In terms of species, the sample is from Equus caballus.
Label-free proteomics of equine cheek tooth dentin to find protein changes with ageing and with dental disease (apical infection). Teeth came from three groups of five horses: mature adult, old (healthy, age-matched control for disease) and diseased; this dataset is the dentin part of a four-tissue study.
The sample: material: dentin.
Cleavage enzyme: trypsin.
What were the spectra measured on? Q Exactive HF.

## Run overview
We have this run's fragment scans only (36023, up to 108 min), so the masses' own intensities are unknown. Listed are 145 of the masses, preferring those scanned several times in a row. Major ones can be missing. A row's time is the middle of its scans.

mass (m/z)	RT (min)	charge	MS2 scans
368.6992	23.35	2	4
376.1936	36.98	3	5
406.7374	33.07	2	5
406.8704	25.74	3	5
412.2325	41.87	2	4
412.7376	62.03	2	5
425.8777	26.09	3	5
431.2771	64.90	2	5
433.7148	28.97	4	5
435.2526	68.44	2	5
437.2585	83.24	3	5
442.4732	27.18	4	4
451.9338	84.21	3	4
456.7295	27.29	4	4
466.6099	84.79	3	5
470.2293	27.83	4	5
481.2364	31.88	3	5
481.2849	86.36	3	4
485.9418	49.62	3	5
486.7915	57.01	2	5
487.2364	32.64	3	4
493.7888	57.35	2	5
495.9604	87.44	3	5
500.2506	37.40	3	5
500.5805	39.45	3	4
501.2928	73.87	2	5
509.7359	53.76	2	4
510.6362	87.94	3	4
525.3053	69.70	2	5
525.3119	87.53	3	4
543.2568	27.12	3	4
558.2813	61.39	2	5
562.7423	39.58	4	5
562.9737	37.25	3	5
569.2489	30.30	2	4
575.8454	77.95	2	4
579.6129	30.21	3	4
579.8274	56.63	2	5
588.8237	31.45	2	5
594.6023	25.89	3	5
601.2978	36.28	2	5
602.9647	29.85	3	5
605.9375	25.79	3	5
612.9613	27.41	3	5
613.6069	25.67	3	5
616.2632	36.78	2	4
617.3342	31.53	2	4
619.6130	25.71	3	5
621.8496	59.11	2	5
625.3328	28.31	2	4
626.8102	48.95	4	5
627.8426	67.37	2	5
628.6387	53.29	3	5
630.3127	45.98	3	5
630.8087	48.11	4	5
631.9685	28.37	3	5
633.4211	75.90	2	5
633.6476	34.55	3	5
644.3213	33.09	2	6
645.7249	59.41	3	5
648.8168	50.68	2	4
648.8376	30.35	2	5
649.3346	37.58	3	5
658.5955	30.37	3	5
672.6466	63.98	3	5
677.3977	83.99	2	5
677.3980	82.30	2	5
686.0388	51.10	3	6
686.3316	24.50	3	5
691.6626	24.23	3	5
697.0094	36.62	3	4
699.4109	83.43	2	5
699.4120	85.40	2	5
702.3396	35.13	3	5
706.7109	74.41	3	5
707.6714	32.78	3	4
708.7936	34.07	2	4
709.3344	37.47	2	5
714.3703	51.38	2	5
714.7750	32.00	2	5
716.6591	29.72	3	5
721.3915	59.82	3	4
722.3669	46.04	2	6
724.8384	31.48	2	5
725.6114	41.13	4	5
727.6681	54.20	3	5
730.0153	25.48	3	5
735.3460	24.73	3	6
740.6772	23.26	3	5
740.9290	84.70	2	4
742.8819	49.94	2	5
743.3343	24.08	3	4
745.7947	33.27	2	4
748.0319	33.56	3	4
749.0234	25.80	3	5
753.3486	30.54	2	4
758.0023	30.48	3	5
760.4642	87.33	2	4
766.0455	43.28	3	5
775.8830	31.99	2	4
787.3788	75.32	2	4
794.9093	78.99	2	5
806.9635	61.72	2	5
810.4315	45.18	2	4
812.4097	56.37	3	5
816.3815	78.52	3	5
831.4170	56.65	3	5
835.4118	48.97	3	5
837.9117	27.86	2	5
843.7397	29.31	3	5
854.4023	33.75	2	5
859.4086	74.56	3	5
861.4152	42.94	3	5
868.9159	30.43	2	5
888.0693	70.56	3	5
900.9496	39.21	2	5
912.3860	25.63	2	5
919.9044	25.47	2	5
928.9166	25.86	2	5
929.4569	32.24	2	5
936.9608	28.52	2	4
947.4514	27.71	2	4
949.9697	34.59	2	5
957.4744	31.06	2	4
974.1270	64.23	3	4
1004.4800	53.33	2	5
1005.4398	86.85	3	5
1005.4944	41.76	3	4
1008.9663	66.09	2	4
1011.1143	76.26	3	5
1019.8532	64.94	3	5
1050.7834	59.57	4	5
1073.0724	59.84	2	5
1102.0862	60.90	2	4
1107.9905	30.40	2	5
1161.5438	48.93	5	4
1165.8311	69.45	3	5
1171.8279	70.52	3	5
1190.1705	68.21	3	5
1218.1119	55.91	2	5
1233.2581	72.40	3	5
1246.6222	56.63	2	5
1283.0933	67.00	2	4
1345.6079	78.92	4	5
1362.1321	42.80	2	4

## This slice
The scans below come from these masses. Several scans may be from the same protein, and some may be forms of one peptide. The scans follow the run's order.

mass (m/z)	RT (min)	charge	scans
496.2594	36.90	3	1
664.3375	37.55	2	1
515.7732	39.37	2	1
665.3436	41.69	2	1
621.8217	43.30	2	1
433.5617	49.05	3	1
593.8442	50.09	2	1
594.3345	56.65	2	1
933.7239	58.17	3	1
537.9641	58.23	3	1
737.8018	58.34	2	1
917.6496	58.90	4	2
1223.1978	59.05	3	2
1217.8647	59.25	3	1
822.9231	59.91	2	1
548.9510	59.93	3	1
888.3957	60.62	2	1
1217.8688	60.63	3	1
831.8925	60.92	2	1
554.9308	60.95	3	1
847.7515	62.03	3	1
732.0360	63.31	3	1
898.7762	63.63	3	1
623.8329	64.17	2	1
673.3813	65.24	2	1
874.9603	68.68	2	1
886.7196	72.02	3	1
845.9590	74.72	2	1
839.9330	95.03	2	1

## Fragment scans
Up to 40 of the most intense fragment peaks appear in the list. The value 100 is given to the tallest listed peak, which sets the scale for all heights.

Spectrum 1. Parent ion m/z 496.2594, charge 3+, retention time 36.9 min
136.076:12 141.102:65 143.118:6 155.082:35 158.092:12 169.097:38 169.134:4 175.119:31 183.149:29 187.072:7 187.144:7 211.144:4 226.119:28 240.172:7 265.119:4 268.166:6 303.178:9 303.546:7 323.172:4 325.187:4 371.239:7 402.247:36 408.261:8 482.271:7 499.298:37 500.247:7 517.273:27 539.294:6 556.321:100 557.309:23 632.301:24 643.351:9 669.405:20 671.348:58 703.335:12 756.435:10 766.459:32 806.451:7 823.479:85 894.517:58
Matches:
1. RTLGENIADN(+0.98)GGLR - 0.99
Protein: Phosphate regulating endopeptidase X-linked (PHEX, F6ZQA0)
Peaks accounted for: 158.092 y1-NH3; 175.119 y1; 371.239 b3; 402.247 y4; 500.247 y5-NH3; 517.273 y5; 539.294 b5-H2O; 557.309 b5; 632.301 y6; 643.351 a6; 671.348 b6; 703.335 y7

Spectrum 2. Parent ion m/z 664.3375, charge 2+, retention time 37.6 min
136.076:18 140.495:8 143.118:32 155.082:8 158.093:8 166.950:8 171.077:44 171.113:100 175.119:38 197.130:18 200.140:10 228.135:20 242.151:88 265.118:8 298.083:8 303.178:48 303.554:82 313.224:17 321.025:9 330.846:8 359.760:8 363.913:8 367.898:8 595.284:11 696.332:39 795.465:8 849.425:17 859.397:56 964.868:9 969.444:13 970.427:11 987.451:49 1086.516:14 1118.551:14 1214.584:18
Matches:
1. IGAVQYTYEQR - 0.99
Protein: Vitrin (VIT, F6QP96)
Peaks accounted for: 136.076 immonium Y; 143.118 a2; 158.093 y1-NH3; 171.113 b2; 175.119 y1; 200.140 internal VQ-CO; 228.135 internal VQ; 242.151 b3; 265.118 internal YT; 303.178 y2; 595.284 y4; 696.332 y5; 859.397 y6; 969.444 y7-H2O; 970.427 y7-NH3; 987.451 y7; 1086.516 y8; 1214.584 y10

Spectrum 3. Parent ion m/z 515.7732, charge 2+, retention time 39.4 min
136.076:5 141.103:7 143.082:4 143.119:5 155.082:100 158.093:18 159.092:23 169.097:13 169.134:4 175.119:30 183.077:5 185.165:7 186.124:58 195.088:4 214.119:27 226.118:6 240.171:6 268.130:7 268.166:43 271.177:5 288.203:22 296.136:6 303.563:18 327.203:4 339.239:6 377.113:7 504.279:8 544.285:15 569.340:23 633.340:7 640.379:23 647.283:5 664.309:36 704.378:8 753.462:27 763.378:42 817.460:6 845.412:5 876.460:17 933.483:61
Matches:
1. PGLVC(+57.02)SELR - 0.99
Protein: Collagen type V alpha 3 chain (COL5A3, A0A9L0S3F4)
Peaks accounted for: 155.082 b2; 158.093 y1-NH3; 175.119 y1; 240.171 a3; 268.166 b3; 271.177 y2-NH3; 288.203 y2; 377.113 internal C(+57.02)SE; 504.279 y4; 647.283 y5-NH3; 664.309 y5; 763.378 y6; 876.460 y7; 933.483 y8

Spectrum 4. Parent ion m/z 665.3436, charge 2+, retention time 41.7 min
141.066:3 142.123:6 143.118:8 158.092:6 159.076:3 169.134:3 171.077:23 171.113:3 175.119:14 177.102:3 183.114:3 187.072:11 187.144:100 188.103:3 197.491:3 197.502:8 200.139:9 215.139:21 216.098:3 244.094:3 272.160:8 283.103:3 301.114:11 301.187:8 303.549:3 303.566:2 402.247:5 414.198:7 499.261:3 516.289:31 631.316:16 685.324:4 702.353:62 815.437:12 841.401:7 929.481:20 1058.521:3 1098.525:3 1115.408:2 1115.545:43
Matches:
1. TLGENIADNGGLR - 0.99
Protein: Phosphate regulating endopeptidase X-linked (PHEX, F6ZQA0)
Peaks accounted for: 143.118 internal LG-CO; 158.092 y1-NH3; 159.076 internal GE-CO; 171.113 internal LG; 175.119 y1; 187.072 internal GE; 187.144 a2; 215.139 b2; 216.098 internal EN-CO; 244.094 internal EN; 272.160 b3; 283.103 internal GEN-H2O; 301.114 internal GEN; 402.247 y4; 414.198 internal LGEN; 499.261 y5-NH3; 516.289 y5; 631.316 y6; 685.324 y7-NH3; 702.353 y7; 815.437 y8; 929.481 y9; 1058.521 y10; 1098.525 y11-NH3; 1115.545 y11

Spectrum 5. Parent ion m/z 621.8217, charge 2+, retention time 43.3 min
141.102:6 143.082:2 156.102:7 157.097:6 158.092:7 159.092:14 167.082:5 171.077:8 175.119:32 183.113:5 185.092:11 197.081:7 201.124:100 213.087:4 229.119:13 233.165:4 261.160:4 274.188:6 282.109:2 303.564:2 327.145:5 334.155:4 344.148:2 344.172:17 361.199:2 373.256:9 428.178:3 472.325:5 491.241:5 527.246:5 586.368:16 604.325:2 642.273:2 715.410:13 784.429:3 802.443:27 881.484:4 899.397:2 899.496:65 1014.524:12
Matches:
1. DIDPSENVVVR - 0.99
Protein: Phosphate regulating endopeptidase X-linked (PHEX, F6ZQA0)
Peaks accounted for: 157.097 internal PS-CO; 158.092 y1-NH3; 167.082 internal PS-H2O; 175.119 y1; 185.092 internal PS; 201.124 a2; 213.087 internal DP; 229.119 b2; 274.188 y2; 344.148 b3; 373.256 y3; 428.178 internal PSEN; 472.325 y4; 527.246 internal PSENV; 586.368 y5; 715.410 y6; 784.429 y7-H2O; 802.443 y7; 881.484 y8-H2O; 899.496 y8; 1014.524 y9

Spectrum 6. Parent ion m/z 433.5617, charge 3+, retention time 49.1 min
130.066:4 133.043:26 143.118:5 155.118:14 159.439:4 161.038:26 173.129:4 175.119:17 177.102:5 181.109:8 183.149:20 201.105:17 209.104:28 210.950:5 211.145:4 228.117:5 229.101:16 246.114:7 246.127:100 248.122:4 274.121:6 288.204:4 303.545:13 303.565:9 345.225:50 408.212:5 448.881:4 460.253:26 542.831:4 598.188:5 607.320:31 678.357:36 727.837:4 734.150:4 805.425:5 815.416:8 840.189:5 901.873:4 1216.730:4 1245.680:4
Matches:
1. C(+57.02)IPIHAFN(+0.98)GLR - 0.99
Protein: Slit homolog 3 protein (SLIT3, A0A9L0THH5)
Peaks accounted for: 133.043 a1; 175.119 y1; 181.109 internal HA-CO; 183.149 internal IP-CO; 209.104 internal HA; 211.145 internal IP; 246.127 a2; 274.121 b2; 288.204 y2; 345.225 y3; 408.212 y7++; 460.253 y4; 607.320 y5; 678.357 y6; 815.416 y7

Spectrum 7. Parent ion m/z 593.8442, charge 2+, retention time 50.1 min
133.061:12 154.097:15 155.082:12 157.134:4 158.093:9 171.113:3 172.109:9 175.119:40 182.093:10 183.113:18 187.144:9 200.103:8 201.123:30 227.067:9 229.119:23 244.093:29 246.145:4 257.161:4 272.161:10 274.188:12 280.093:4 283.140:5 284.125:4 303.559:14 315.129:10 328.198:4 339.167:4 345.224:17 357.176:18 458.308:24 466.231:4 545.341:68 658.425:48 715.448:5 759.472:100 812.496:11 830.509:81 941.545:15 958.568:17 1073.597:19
Matches:
1. LDQATLSLAVR - 0.99
Protein: Phosphate regulating endopeptidase X-linked (PHEX, F6ZQA0)
Peaks accounted for: 158.093 y1-NH3; 171.113 internal AV; 172.109 internal QA-CO; 175.119 y1; 200.103 internal QA; 201.123 a2; 229.119 b2; 244.093 internal DQ; 257.161 y2-NH3; 272.161 internal SLA; 274.188 y2; 315.129 internal DQA; 328.198 y3-NH3; 339.167 b3-H2O; 345.224 y3; 357.176 b3; 458.308 y4; 545.341 y5; 658.425 y6; 759.472 y7; 812.496 y8-H2O; 830.509 y8; 941.545 y9-NH3; 958.568 y9; 1073.597 y10

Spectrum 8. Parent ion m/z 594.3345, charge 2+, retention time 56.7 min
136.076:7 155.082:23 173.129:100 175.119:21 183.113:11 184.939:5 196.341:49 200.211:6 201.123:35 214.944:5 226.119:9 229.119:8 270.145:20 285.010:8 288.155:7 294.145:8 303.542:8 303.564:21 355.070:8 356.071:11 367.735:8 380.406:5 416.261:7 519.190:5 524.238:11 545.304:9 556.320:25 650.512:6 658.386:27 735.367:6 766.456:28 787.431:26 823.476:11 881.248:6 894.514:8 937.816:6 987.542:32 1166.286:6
Matches:
1. SLSLELEQLR - 0.99
Protein: Collagen type V alpha 3 chain (COL5A3, A0A9L0S3F4)
Peaks accounted for: 173.129 a2; 175.119 y1; 183.113 b2-H2O; 201.123 b2; 270.145 b3-H2O; 288.155 b3; 416.261 y3; 545.304 y4; 658.386 y5; 787.431 y6; 987.542 y8

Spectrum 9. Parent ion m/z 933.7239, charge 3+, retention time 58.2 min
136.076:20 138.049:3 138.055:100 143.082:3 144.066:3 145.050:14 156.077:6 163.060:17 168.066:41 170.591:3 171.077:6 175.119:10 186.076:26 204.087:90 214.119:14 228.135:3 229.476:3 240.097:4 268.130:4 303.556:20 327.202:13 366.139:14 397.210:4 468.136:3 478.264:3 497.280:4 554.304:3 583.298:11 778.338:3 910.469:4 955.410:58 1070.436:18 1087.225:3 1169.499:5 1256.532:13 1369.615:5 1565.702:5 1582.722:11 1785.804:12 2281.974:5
Matches:
1. VN(+1216.42)LSVDPC(+57.02)DNFFR - 0.90
Protein: Phosphate regulating endopeptidase X-linked (PHEX, F6ZQA0)
Peaks accounted for: 138.055 ox HexNAc fragment; 144.066 ox HexNAc fragment; 168.066 ox HexNAc-2H2O; 175.119 y1; 186.076 ox HexNAc-H2O; 204.087 ox HexNAc; 214.119 b2; 228.135 internal NL; 327.202 b3; 366.139 ox HexHexNAc; 397.210 b4-NH3; 583.298 y4; 955.410 y7; 1070.436 y8; 1169.499 y9; 1256.532 y10; 1369.615 y11; 1582.722 Y0; 1785.804 Y1

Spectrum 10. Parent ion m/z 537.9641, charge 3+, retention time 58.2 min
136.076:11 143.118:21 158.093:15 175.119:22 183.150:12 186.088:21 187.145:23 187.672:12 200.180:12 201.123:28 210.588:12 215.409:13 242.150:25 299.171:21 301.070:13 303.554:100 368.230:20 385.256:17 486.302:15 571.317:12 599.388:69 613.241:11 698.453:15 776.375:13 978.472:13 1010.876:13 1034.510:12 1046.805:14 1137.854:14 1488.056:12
Matches:
1. NAIQSVDADVLTPIR - 0.99
Protein: Podocan (PODN, A0A9L0TSA6)
Peaks accounted for: 158.093 a2; 175.119 y1; 186.088 b2; 299.171 b3; 368.230 y3-NH3; 385.256 y3; 486.302 y4; 599.388 y5; 698.453 y6

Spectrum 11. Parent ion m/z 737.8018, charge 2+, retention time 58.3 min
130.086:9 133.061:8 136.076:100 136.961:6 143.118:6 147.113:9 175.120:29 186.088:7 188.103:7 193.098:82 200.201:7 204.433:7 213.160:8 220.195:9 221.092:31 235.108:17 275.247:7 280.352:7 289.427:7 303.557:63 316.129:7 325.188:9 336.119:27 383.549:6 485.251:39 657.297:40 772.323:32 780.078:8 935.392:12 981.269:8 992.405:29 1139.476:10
Matches:
1. GYDFGYDGDFYR - 0.99
Protein: Collagen type I alpha 2 chain (COL1A2, F6RTI8)
Peaks accounted for: 136.076 immonium Y; 175.120 y1; 193.098 a2; 221.092 b2; 336.119 b3; 485.251 y3; 657.297 y5; 772.323 y6; 935.392 y7; 992.405 y8; 1139.476 y9

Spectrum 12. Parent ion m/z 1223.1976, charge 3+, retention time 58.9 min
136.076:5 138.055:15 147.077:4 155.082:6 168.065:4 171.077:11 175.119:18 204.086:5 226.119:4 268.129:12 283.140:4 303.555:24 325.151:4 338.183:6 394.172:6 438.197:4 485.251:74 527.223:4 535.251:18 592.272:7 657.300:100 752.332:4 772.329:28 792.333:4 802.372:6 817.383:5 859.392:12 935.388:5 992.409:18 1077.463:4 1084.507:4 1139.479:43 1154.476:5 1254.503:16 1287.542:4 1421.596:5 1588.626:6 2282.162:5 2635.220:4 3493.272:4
Matches:
1. GSQGSQGPAGPP(+15.99)GP(+15.99)P(+15.99)GPPGPP(+15.99)GPSGGGYDFGYDGDFYR - 0.35
Protein: Collagen type I alpha 2 chain (COL1A2, F6RTI8), if the peptide is right
Peaks accounted for: 136.076 immonium Y; 155.082 internal GP; 171.077 internal P(+15.99)G; 175.119 y1; 226.119 internal GPA; 268.129 internal GPP(+15.99); 283.140 internal QGP; 325.151 internal GPP(+15.99)G; 338.183 y2; 485.251 y3; 527.223 b6-H2O; 535.251 internal P(+15.99)P(+15.99)GPPG; 657.300 y5; 752.332 b9-H2O; 772.329 y6; 935.388 y7; 992.409 y8; 1077.463 b13-NH3; 1139.479 y9; 1254.503 y10; 1287.542 y25++; 1588.626 y14

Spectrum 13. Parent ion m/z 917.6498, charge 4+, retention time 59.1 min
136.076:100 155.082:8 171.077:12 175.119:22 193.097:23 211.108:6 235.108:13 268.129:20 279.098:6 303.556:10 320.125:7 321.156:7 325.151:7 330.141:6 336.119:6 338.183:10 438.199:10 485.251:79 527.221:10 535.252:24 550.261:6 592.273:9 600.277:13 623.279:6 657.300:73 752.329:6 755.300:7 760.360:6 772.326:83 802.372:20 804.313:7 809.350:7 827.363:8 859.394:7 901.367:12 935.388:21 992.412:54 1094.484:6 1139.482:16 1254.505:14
Matches:
1. GSQGSQGPAGPP(+15.99)GP(+15.99)P(+15.99)GPPGPP(+15.99)GPSGGGYDFGYDGDFYR - 0.10
2. GSQGSQGPAGPP(+15.99)GP(+15.99)PGPP(+15.99)GPP(+15.99)GPSGGGYDFGYDGDFYR - 0.10
3. GSQGSQGPAGPP(+15.99)GPP(+15.99)GP(+15.99)PGPP(+15.99)GPSGGGYDFGYDGDFYR - 0.10
4. GSQGSQGPAGPP(+15.99)GPPGP(+15.99)P(+15.99)GPP(+15.99)GPSGGGYDFGYDGDFYR - 0.10
Protein: Collagen type I alpha 2 chain (COL1A2, F6RTI8), if the peptide is right
Peaks accounted for (best match): 136.076 immonium Y; 155.082 internal GP; 171.077 internal P(+15.99)G; 175.119 y1; 211.108 internal PP(+15.99); 268.129 internal GPP(+15.99); 279.098 internal YD; 320.125 internal DFG; 321.156 y2-NH3; 325.151 internal GPP(+15.99)G; 330.141 b4; 336.119 internal GYD; 338.183 y2; 485.251 y3; 527.221 b6-H2O; 535.252 internal P(+15.99)P(+15.99)GPPG; 600.277 y4; 657.300 y5; 752.329 b9-H2O; 755.300 y6-NH3; 772.326 y6; 809.350 b10-H2O; 827.363 b10; 935.388 y7; 992.412 y8; 1094.484 b13; 1139.482 y9; 1254.505 y10

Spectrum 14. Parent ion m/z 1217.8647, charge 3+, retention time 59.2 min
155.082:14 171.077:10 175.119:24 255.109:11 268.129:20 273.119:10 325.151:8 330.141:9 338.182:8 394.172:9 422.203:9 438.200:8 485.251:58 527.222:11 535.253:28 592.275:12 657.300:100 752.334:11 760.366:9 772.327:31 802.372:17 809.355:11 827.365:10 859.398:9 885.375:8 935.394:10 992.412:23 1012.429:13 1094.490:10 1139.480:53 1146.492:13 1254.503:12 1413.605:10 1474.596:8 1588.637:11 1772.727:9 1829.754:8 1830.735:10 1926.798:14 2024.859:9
Against scan 11, this peptide measures about 2176.98 Da heavier. Shared peaks include scan 11's y1, y3, y5, y6, y7, y8 and y9.
Matches:
1. GSQGSQGPAGPP(+15.99)GPP(+15.99)GPP(+15.99)GPPGPSGGGYDFGYDGDFYR - 0.55
Protein: Collagen type I alpha 2 chain (COL1A2, F6RTI8), if the peptide is right
Peaks accounted for: 155.082 internal GP; 171.077 internal P(+15.99)G; 175.119 y1; 255.109 b3-H2O; 268.129 internal GPP(+15.99); 273.119 b3; 325.151 internal GPP(+15.99)G; 330.141 b4; 338.182 y2; 422.203 internal P(+15.99)GPPG; 438.200 internal P(+15.99)GPP(+15.99)G; 485.251 y3; 527.222 b6-H2O; 535.253 internal PP(+15.99)GPP(+15.99)G; 657.300 y5; 752.334 b9-H2O; 772.327 y6; 809.355 b10-H2O; 827.365 b10; 935.394 y7; 992.412 y8; 1012.429 y19++; 1094.490 b13; 1139.480 y9; 1254.503 y10; 1474.596 y12; 1588.637 y14; 1772.727 y16; 1829.754 y17; 1926.798 y18

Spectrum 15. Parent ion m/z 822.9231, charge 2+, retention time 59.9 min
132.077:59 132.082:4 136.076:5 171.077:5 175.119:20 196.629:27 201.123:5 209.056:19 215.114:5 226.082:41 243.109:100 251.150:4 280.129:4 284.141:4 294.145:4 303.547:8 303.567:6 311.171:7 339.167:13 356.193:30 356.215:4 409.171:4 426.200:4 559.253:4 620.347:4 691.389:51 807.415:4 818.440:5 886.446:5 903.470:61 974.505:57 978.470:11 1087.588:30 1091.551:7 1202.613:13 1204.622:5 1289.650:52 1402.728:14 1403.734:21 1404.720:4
Matches:
1. NQISDIAPDAFQGLR - 0.99
Protein: Slit homolog 3 protein (SLIT3, A0A9L0THH5)
Peaks accounted for: 175.119 y1; 201.123 internal IS; 215.114 a2; 226.082 b2-NH3; 243.109 b2; 339.167 b3-NH3; 356.193 b3; 426.200 b4-NH3; 559.253 internal PDAFQ; 620.347 y5; 691.389 y6; 886.446 y8-NH3; 903.470 y8; 974.505 y9; 1087.588 y10; 1202.613 y11; 1289.650 y12; 1402.728 y13; 1403.734 y13 isotope

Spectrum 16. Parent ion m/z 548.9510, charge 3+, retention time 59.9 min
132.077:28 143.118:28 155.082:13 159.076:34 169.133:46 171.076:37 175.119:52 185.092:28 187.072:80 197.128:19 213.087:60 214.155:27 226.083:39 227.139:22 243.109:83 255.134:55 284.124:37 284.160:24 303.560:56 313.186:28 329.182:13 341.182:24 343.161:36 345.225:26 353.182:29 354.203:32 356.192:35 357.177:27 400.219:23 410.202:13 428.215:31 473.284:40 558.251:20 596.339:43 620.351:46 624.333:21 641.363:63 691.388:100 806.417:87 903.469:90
Same neutral mass as scan 15, at another charge and at about the same time. Shared peaks include scan 15's b2, b3, y1, y5, y6 and y8.
Matches:
1. NQISDIAPDAFQGLR - 0.99
Protein: Slit homolog 3 protein (SLIT3, A0A9L0THH5)
Peaks accounted for: 175.119 y1; 226.083 b2-NH3; 243.109 b2; 284.124 internal APD; 329.182 internal QIS; 345.225 y3; 356.192 b3; 473.284 y4; 558.251 b5; 620.351 y5; 691.388 y6; 806.417 y7; 903.469 y8

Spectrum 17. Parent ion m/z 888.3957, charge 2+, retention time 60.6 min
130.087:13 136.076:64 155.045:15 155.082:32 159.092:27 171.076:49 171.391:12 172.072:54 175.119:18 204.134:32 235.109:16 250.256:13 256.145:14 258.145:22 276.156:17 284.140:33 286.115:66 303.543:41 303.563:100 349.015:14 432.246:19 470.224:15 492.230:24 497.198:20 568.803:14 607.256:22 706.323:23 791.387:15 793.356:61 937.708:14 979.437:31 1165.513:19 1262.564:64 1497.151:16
Matches:
1. NGNLDPWWSVDSEEK - 0.99
Protein: Phosphate regulating endopeptidase X-linked (PHEX, F6ZQA0)
Peaks accounted for: 130.087 y1-NH3; 155.045 b2-NH3; 159.092 immonium W; 172.072 b2; 256.145 internal PW-CO; 258.145 y2-H2O; 276.156 y2; 284.140 internal PW; 286.115 b3; 492.230 y4; 497.198 b5-NH3; 607.256 y5; 706.323 y6; 793.356 y7; 979.437 y8; 1165.513 y9; 1262.564 y10

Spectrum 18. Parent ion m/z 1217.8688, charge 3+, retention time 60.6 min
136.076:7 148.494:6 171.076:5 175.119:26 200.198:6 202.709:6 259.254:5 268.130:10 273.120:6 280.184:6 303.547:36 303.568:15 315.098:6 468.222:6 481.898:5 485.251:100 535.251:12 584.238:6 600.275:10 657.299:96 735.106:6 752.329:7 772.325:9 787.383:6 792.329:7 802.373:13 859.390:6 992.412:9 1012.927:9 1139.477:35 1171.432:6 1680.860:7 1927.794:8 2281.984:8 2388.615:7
Matches:
1. GSQGSQGPAGPP(+15.99)GPPGPP(+15.99)GPP(+15.99)GPSGGGYDFGYDGDFYR - 0.05
2. GSQGSQGPAGPPGPP(+15.99)GPP(+15.99)GPP(+15.99)GPSGGGYDFGYDGDFYR - 0.05
3. GSQGSQGPAGPP(+15.99)GPP(+15.99)GPP(+15.99)GPPGPSGGGYDFGYDGDFYR - 0.05
4. GSQGSQGPAGPP(+15.99)GPP(+15.99)GPPGPP(+15.99)GPSGGGYDFGYDGDFYR - 0.05
Protein: Collagen type I alpha 2 chain (COL1A2, F6RTI8), if the peptide is right
Peaks accounted for (best match): 136.076 immonium Y; 171.076 internal P(+15.99)G; 175.119 y1; 268.130 internal GPP(+15.99); 273.120 b3; 468.222 y3-NH3; 485.251 y3; 535.251 internal PP(+15.99)GPP(+15.99)G; 584.238 b7-H2O; 600.275 y4; 657.299 y5; 752.329 b9-H2O; 772.325 y6; 992.412 y8; 1139.477 y9

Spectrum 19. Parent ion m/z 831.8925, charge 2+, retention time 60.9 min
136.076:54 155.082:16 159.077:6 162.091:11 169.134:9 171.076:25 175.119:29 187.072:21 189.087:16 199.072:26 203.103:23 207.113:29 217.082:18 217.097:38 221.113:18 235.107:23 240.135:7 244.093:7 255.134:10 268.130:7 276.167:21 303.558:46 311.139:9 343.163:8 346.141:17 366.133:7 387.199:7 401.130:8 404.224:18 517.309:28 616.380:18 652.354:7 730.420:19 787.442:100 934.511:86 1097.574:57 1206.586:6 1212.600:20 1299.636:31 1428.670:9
Matches:
1. FSESDYFGNVLQTR - 0.99
Protein: Phosphate regulating endopeptidase X-linked (PHEX, F6ZQA0)
Peaks accounted for: 136.076 immonium Y; 175.119 y1; 189.087 internal SE-CO; 199.072 internal SE-H2O; 207.113 a2; 217.082 internal SE; 217.097 b2-H2O; 235.107 b2; 276.167 y2; 311.139 internal YF; 346.141 b3-H2O; 366.133 internal SDY; 387.199 y3-NH3; 404.224 y3; 517.309 y4; 616.380 y5; 730.420 y6; 787.442 y7; 934.511 y8; 1097.574 y9; 1212.600 y10; 1299.636 y11; 1428.670 y12

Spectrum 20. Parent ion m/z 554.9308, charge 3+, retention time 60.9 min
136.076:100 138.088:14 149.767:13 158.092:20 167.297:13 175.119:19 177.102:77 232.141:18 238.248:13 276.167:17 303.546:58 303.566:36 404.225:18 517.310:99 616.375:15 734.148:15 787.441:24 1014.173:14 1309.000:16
The same neutral mass as scan 19, in a different charge state and at about the same time. Recurring here: that scan's y1, y2, y3, y4, y5 and y7.
Matches:
1. FSESDYFGNVLQTR - 0.90
Protein: Phosphate regulating endopeptidase X-linked (PHEX, F6ZQA0)
Peaks accounted for: 136.076 immonium Y; 158.092 y1-NH3; 175.119 y1; 276.167 y2; 404.225 y3; 517.310 y4; 616.375 y5; 787.441 y7

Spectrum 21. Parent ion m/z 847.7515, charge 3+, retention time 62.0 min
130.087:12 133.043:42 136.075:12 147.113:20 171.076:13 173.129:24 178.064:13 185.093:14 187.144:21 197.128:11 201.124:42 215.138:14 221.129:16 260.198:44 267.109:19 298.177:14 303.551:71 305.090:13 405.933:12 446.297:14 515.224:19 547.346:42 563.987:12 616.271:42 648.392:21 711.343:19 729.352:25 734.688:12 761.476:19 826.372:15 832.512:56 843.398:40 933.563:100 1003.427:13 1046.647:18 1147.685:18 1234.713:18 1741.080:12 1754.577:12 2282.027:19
Matches:
1. TFHETLNC(+57.02)C(+57.02)GSSTLTALTTSVLK - 0.99
Protein: CD81 molecule (CD81, F6Q9S8)
Peaks accounted for: 130.087 y1-NH3; 133.043 immonium C(cam); 147.113 y1; 215.138 y4-NH3++; 221.129 a2; 260.198 y2; 267.109 internal HE; 305.090 internal C(+57.02)GS; 446.297 y4; 515.224 b4; 547.346 y5; 616.271 b5; 648.392 y6; 711.343 b6-H2O; 729.352 b6; 761.476 y7; 826.372 b7-NH3; 832.512 y8; 843.398 b7; 933.563 y9; 1003.427 b8; 1046.647 y10; 1147.685 y11; 1234.713 y12; 2282.027 b21

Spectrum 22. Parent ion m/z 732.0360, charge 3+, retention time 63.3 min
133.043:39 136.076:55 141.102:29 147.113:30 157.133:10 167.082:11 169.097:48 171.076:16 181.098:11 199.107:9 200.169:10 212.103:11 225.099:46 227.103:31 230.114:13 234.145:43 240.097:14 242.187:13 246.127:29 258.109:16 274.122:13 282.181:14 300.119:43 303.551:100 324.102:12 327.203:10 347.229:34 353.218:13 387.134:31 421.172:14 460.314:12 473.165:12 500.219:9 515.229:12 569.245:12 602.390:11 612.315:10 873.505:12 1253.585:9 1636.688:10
Matches:
1. QEYC(+57.02)LKPEC(+57.02)IEAAAAILSK - 0.90
Protein: Phosphate regulating endopeptidase X-linked (PHEX, F6ZQA0)
Peaks accounted for: 133.043 immonium C(cam); 136.076 immonium Y; 147.113 y1; 230.114 a2; 234.145 y2; 240.097 b2-H2O; 258.109 b2; 327.203 internal AAAI; 347.229 y3; 387.134 internal PEC(+57.02); 421.172 b3; 460.314 y4; 500.219 internal PEC(+57.02)I; 515.229 internal KPEC(+57.02); 602.390 y6; 873.505 y9

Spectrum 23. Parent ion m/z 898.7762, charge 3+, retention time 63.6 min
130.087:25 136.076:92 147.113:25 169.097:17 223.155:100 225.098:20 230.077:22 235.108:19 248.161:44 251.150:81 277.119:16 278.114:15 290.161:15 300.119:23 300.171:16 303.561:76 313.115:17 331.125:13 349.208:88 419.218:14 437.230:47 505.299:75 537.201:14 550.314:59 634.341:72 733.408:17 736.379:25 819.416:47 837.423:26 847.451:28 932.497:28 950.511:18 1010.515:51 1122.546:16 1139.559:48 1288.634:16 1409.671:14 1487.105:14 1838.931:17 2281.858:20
Matches:
1. HIWLGETIN(+0.98)GGTQFEYNVEGVTTK - 0.85
Protein: Collagen type I alpha 2 chain (COL1A2, F6RTI8)
Peaks accounted for: 130.087 y1-NH3; 136.076 immonium Y; 147.113 y1; 223.155 a2; 230.077 internal N(+0.98)GG; 248.161 y2; 251.150 b2; 277.119 internal FE; 278.114 internal YN; 300.171 internal IW; 331.125 internal N(+0.98)GGT; 349.208 y3; 419.218 b7++; 437.230 b3; 505.299 y5; 550.314 b4; 634.341 y6; 733.408 y7; 736.379 b6; 819.416 b7-H2O; 837.423 b7; 847.451 y8; 932.497 b8-H2O; 950.511 b8; 1010.515 y9; 1139.559 y10

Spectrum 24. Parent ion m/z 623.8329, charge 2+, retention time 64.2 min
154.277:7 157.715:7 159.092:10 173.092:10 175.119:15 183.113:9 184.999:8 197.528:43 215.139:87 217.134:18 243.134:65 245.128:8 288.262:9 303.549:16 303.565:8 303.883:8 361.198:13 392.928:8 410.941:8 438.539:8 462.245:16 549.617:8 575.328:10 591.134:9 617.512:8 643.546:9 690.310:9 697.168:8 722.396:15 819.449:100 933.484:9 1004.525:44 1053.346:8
Matches:
1. LEANPFLTWR - 0.99
Protein: Proprotein convertase subtilisin/kexin type 5 (PCSK5, F6VT99)
Peaks accounted for: 159.092 immonium W; 175.119 y1; 215.139 a2; 217.134 internal PF-CO; 243.134 b2; 245.128 internal PF; 361.198 y2; 462.245 y3; 575.328 y4; 722.396 y5; 819.449 y6; 933.484 y7; 1004.525 y8

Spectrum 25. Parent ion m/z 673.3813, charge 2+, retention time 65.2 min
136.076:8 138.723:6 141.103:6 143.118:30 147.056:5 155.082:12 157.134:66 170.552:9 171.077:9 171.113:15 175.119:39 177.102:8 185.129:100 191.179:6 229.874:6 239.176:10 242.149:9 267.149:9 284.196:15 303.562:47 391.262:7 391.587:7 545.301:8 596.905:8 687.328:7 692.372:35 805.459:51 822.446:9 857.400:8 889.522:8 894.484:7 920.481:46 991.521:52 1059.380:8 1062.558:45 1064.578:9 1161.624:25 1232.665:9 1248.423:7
Matches:
1. IAVAADLFQLER - 0.99
Protein: Growth arrest-specific protein 6 (GAS6, A0A9L0SHI4)
Peaks accounted for: 143.118 internal AV-CO; 157.134 a2; 171.113 internal AV; 175.119 y1; 185.129 b2; 242.149 internal QL; 284.196 b3; 545.301 y4; 692.372 y5; 805.459 y6; 920.481 y7; 991.521 y8; 1062.558 y9; 1161.624 y10; 1232.665 y11

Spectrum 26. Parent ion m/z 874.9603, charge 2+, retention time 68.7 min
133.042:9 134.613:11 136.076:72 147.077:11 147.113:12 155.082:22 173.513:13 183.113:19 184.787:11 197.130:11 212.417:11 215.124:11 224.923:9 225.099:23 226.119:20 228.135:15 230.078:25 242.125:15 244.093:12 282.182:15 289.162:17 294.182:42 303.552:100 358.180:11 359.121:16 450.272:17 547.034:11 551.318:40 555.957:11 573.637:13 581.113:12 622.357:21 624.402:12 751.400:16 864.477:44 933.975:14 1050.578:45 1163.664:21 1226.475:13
Matches:
1. LNDNEISVLEATGVFK - 0.99
Protein: Slit homolog 3 protein (SLIT3, A0A9L0THH5)
Peaks accounted for: 147.113 y1; 228.135 b2; 294.182 y2; 359.121 internal DNE; 450.272 y4; 551.318 y5; 622.357 y6; 751.400 y7; 864.477 y8; 1050.578 y10; 1163.664 y11

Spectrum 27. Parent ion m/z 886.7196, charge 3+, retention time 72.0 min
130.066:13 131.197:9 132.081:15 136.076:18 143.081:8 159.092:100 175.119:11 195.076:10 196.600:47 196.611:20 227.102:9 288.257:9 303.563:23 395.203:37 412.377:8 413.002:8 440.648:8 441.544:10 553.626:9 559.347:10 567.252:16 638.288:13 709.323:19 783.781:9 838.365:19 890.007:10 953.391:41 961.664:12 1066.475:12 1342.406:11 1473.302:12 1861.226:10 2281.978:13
Matches:
1. QSFTYFC(+57.02)QNSAAWLDEAAGDYGR picked at isotope +1 - 0.85
Protein: Collagen type V alpha 3 chain (COL5A3, A0A9L0S3F4)
Peaks accounted for: 136.076 immonium Y; 143.081 internal AA; 159.092 immonium W; 175.119 y1; 395.203 y3; 567.252 y5; 638.288 y6; 709.323 y7; 838.365 y8; 953.391 y9; 1066.475 y10

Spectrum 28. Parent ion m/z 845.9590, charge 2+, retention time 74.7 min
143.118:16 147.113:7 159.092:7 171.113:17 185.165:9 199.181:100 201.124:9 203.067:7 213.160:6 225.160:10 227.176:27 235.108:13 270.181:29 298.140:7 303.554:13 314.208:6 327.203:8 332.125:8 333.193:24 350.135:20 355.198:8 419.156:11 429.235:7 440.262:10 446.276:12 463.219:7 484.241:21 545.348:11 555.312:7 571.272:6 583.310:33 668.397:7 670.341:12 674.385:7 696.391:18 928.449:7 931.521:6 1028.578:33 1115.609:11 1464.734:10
Matches:
1. LISDFSPSGLEVIWK - 0.99
Protein: Immmunoglobulin lambda light chain variable region (IGL, A0A0A1E417)
Peaks accounted for: 143.118 internal GL-CO; 147.113 y1; 159.092 immonium W; 171.113 internal GL; 185.165 internal VI-CO; 199.181 a2; 201.124 internal IS; 203.067 internal SD; 213.160 internal VI; 227.176 b2; 235.108 internal FS; 314.208 b3; 332.125 internal SDF-H2O; 333.193 y2; 350.135 internal SDF; 355.198 internal PSGL; 429.235 b4; 446.276 y3; 463.219 internal ISDF; 484.241 internal PSGLE; 545.348 y4; 583.310 internal PSGLEV; 674.385 y5; 931.521 y8; 1028.578 y9; 1115.609 y10; 1464.734 y13

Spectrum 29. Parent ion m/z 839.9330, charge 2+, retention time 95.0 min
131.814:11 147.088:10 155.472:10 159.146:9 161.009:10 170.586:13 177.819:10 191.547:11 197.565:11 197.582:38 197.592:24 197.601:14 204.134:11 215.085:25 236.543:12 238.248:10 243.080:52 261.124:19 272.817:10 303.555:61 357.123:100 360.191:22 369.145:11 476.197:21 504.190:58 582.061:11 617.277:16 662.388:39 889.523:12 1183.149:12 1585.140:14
Matches:
1. C(+39.99)VNFIESALPYVVGK - 0.40
Protein: Phosphate regulating endopeptidase X-linked (PHEX, F6ZQA0), if the peptide is right
Peaks accounted for: 204.134 y2; 215.085 a2; 243.080 b2; 261.124 internal PY; 357.123 b3; 360.191 internal PYV; 476.197 a4; 504.190 b4; 617.277 b5; 662.388 y6

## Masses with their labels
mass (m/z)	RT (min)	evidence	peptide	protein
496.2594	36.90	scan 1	RTLGENIADN(+0.98)GGLR	PHEX
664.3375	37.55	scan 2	IGAVQYTYEQR	VIT
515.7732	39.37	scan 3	PGLVC(+57.02)SELR	COL5A3
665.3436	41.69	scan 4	TLGENIADNGGLR	PHEX
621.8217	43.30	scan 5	DIDPSENVVVR	PHEX
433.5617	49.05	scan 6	C(+57.02)IPIHAFN(+0.98)GLR	SLIT3
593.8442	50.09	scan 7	LDQATLSLAVR	PHEX
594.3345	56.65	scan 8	SLSLELEQLR	COL5A3
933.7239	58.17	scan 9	VN(+1216.42)LSVDPC(+57.02)DNFFR	PHEX
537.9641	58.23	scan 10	NAIQSVDADVLTPIR	PODN
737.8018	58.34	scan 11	GYDFGYDGDFYR	COL1A2
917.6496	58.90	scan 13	GSQGSQGPAGPP(+15.99)GP(+15.99)P(+15.99)GPPGPP(+15.99)GPSGGGYDFGYDGDFYR (only a guess)	COL1A2, if the peptide is right
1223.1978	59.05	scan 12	GSQGSQGPAGPP(+15.99)GP(+15.99)P(+15.99)GPPGPP(+15.99)GPSGGGYDFGYDGDFYR (only a guess)	COL1A2, if the peptide is right
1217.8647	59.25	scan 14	GSQGSQGPAGPP(+15.99)GPP(+15.99)GPP(+15.99)GPPGPSGGGYDFGYDGDFYR (uncertain)	COL1A2, if the peptide is right
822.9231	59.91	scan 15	NQISDIAPDAFQGLR	SLIT3
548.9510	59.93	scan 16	NQISDIAPDAFQGLR	SLIT3
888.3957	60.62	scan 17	NGNLDPWWSVDSEEK	PHEX
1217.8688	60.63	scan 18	GSQGSQGPAGPP(+15.99)GPPGPP(+15.99)GPP(+15.99)GPSGGGYDFGYDGDFYR (only a guess)	COL1A2, if the peptide is right
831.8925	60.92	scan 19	FSESDYFGNVLQTR	PHEX
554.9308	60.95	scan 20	FSESDYFGNVLQTR	PHEX
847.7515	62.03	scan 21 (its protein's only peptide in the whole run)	TFHETLNC(+57.02)C(+57.02)GSSTLTALTTSVLK	CD81 (rests on one peptide)
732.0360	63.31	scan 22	QEYC(+57.02)LKPEC(+57.02)IEAAAAILSK	PHEX
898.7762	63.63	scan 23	HIWLGETIN(+0.98)GGTQFEYNVEGVTTK	COL1A2
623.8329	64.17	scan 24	LEANPFLTWR	PCSK5
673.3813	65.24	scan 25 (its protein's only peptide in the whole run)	IAVAADLFQLER	GAS6 (rests on one peptide)
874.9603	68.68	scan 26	LNDNEISVLEATGVFK	SLIT3
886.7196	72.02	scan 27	QSFTYFC(+57.02)QNSAAWLDEAAGDYGR picked at isotope +1	COL5A3
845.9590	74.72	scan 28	LISDFSPSGLEVIWK	IGL
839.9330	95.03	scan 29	C(+39.99)VNFIESALPYVVGK (only a guess)	PHEX, if the peptide is right

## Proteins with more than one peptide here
- Scans 1, 4, 5, 7, 9, 17, 19, 20 and 22: 8 peptides of Phosphate regulating endopeptidase X-linked (PHEX, F6ZQA0). These scans cover residues 51-82, 222-232, 332-342, 497-510, 596-610 and 638-651 of its 749 residues. Scan 29 may belong here too.
- Scans 3, 8 and 27: 3 peptides of Collagen type V alpha 3 chain (COL5A3, A0A9L0S3F4). These scans cover residues 1523-1532, 1541-1549 and 1646-1668 of its 1746 residues.
- Scans 6, 15, 16 and 26: 3 peptides of Slit homolog 3 protein (SLIT3, A0A9L0THH5). These scans cover residues 341-355, 539-554 and 813-823 of its 1528 residues.
- Scans 11 and 23: 2 peptides of Collagen type I alpha 2 chain (COL1A2, F6RTI8). These scans cover residues 1105-1116 and 1223-1246 of its 1364 residues. Scans 12, 13, 14 and 18 may belong here too.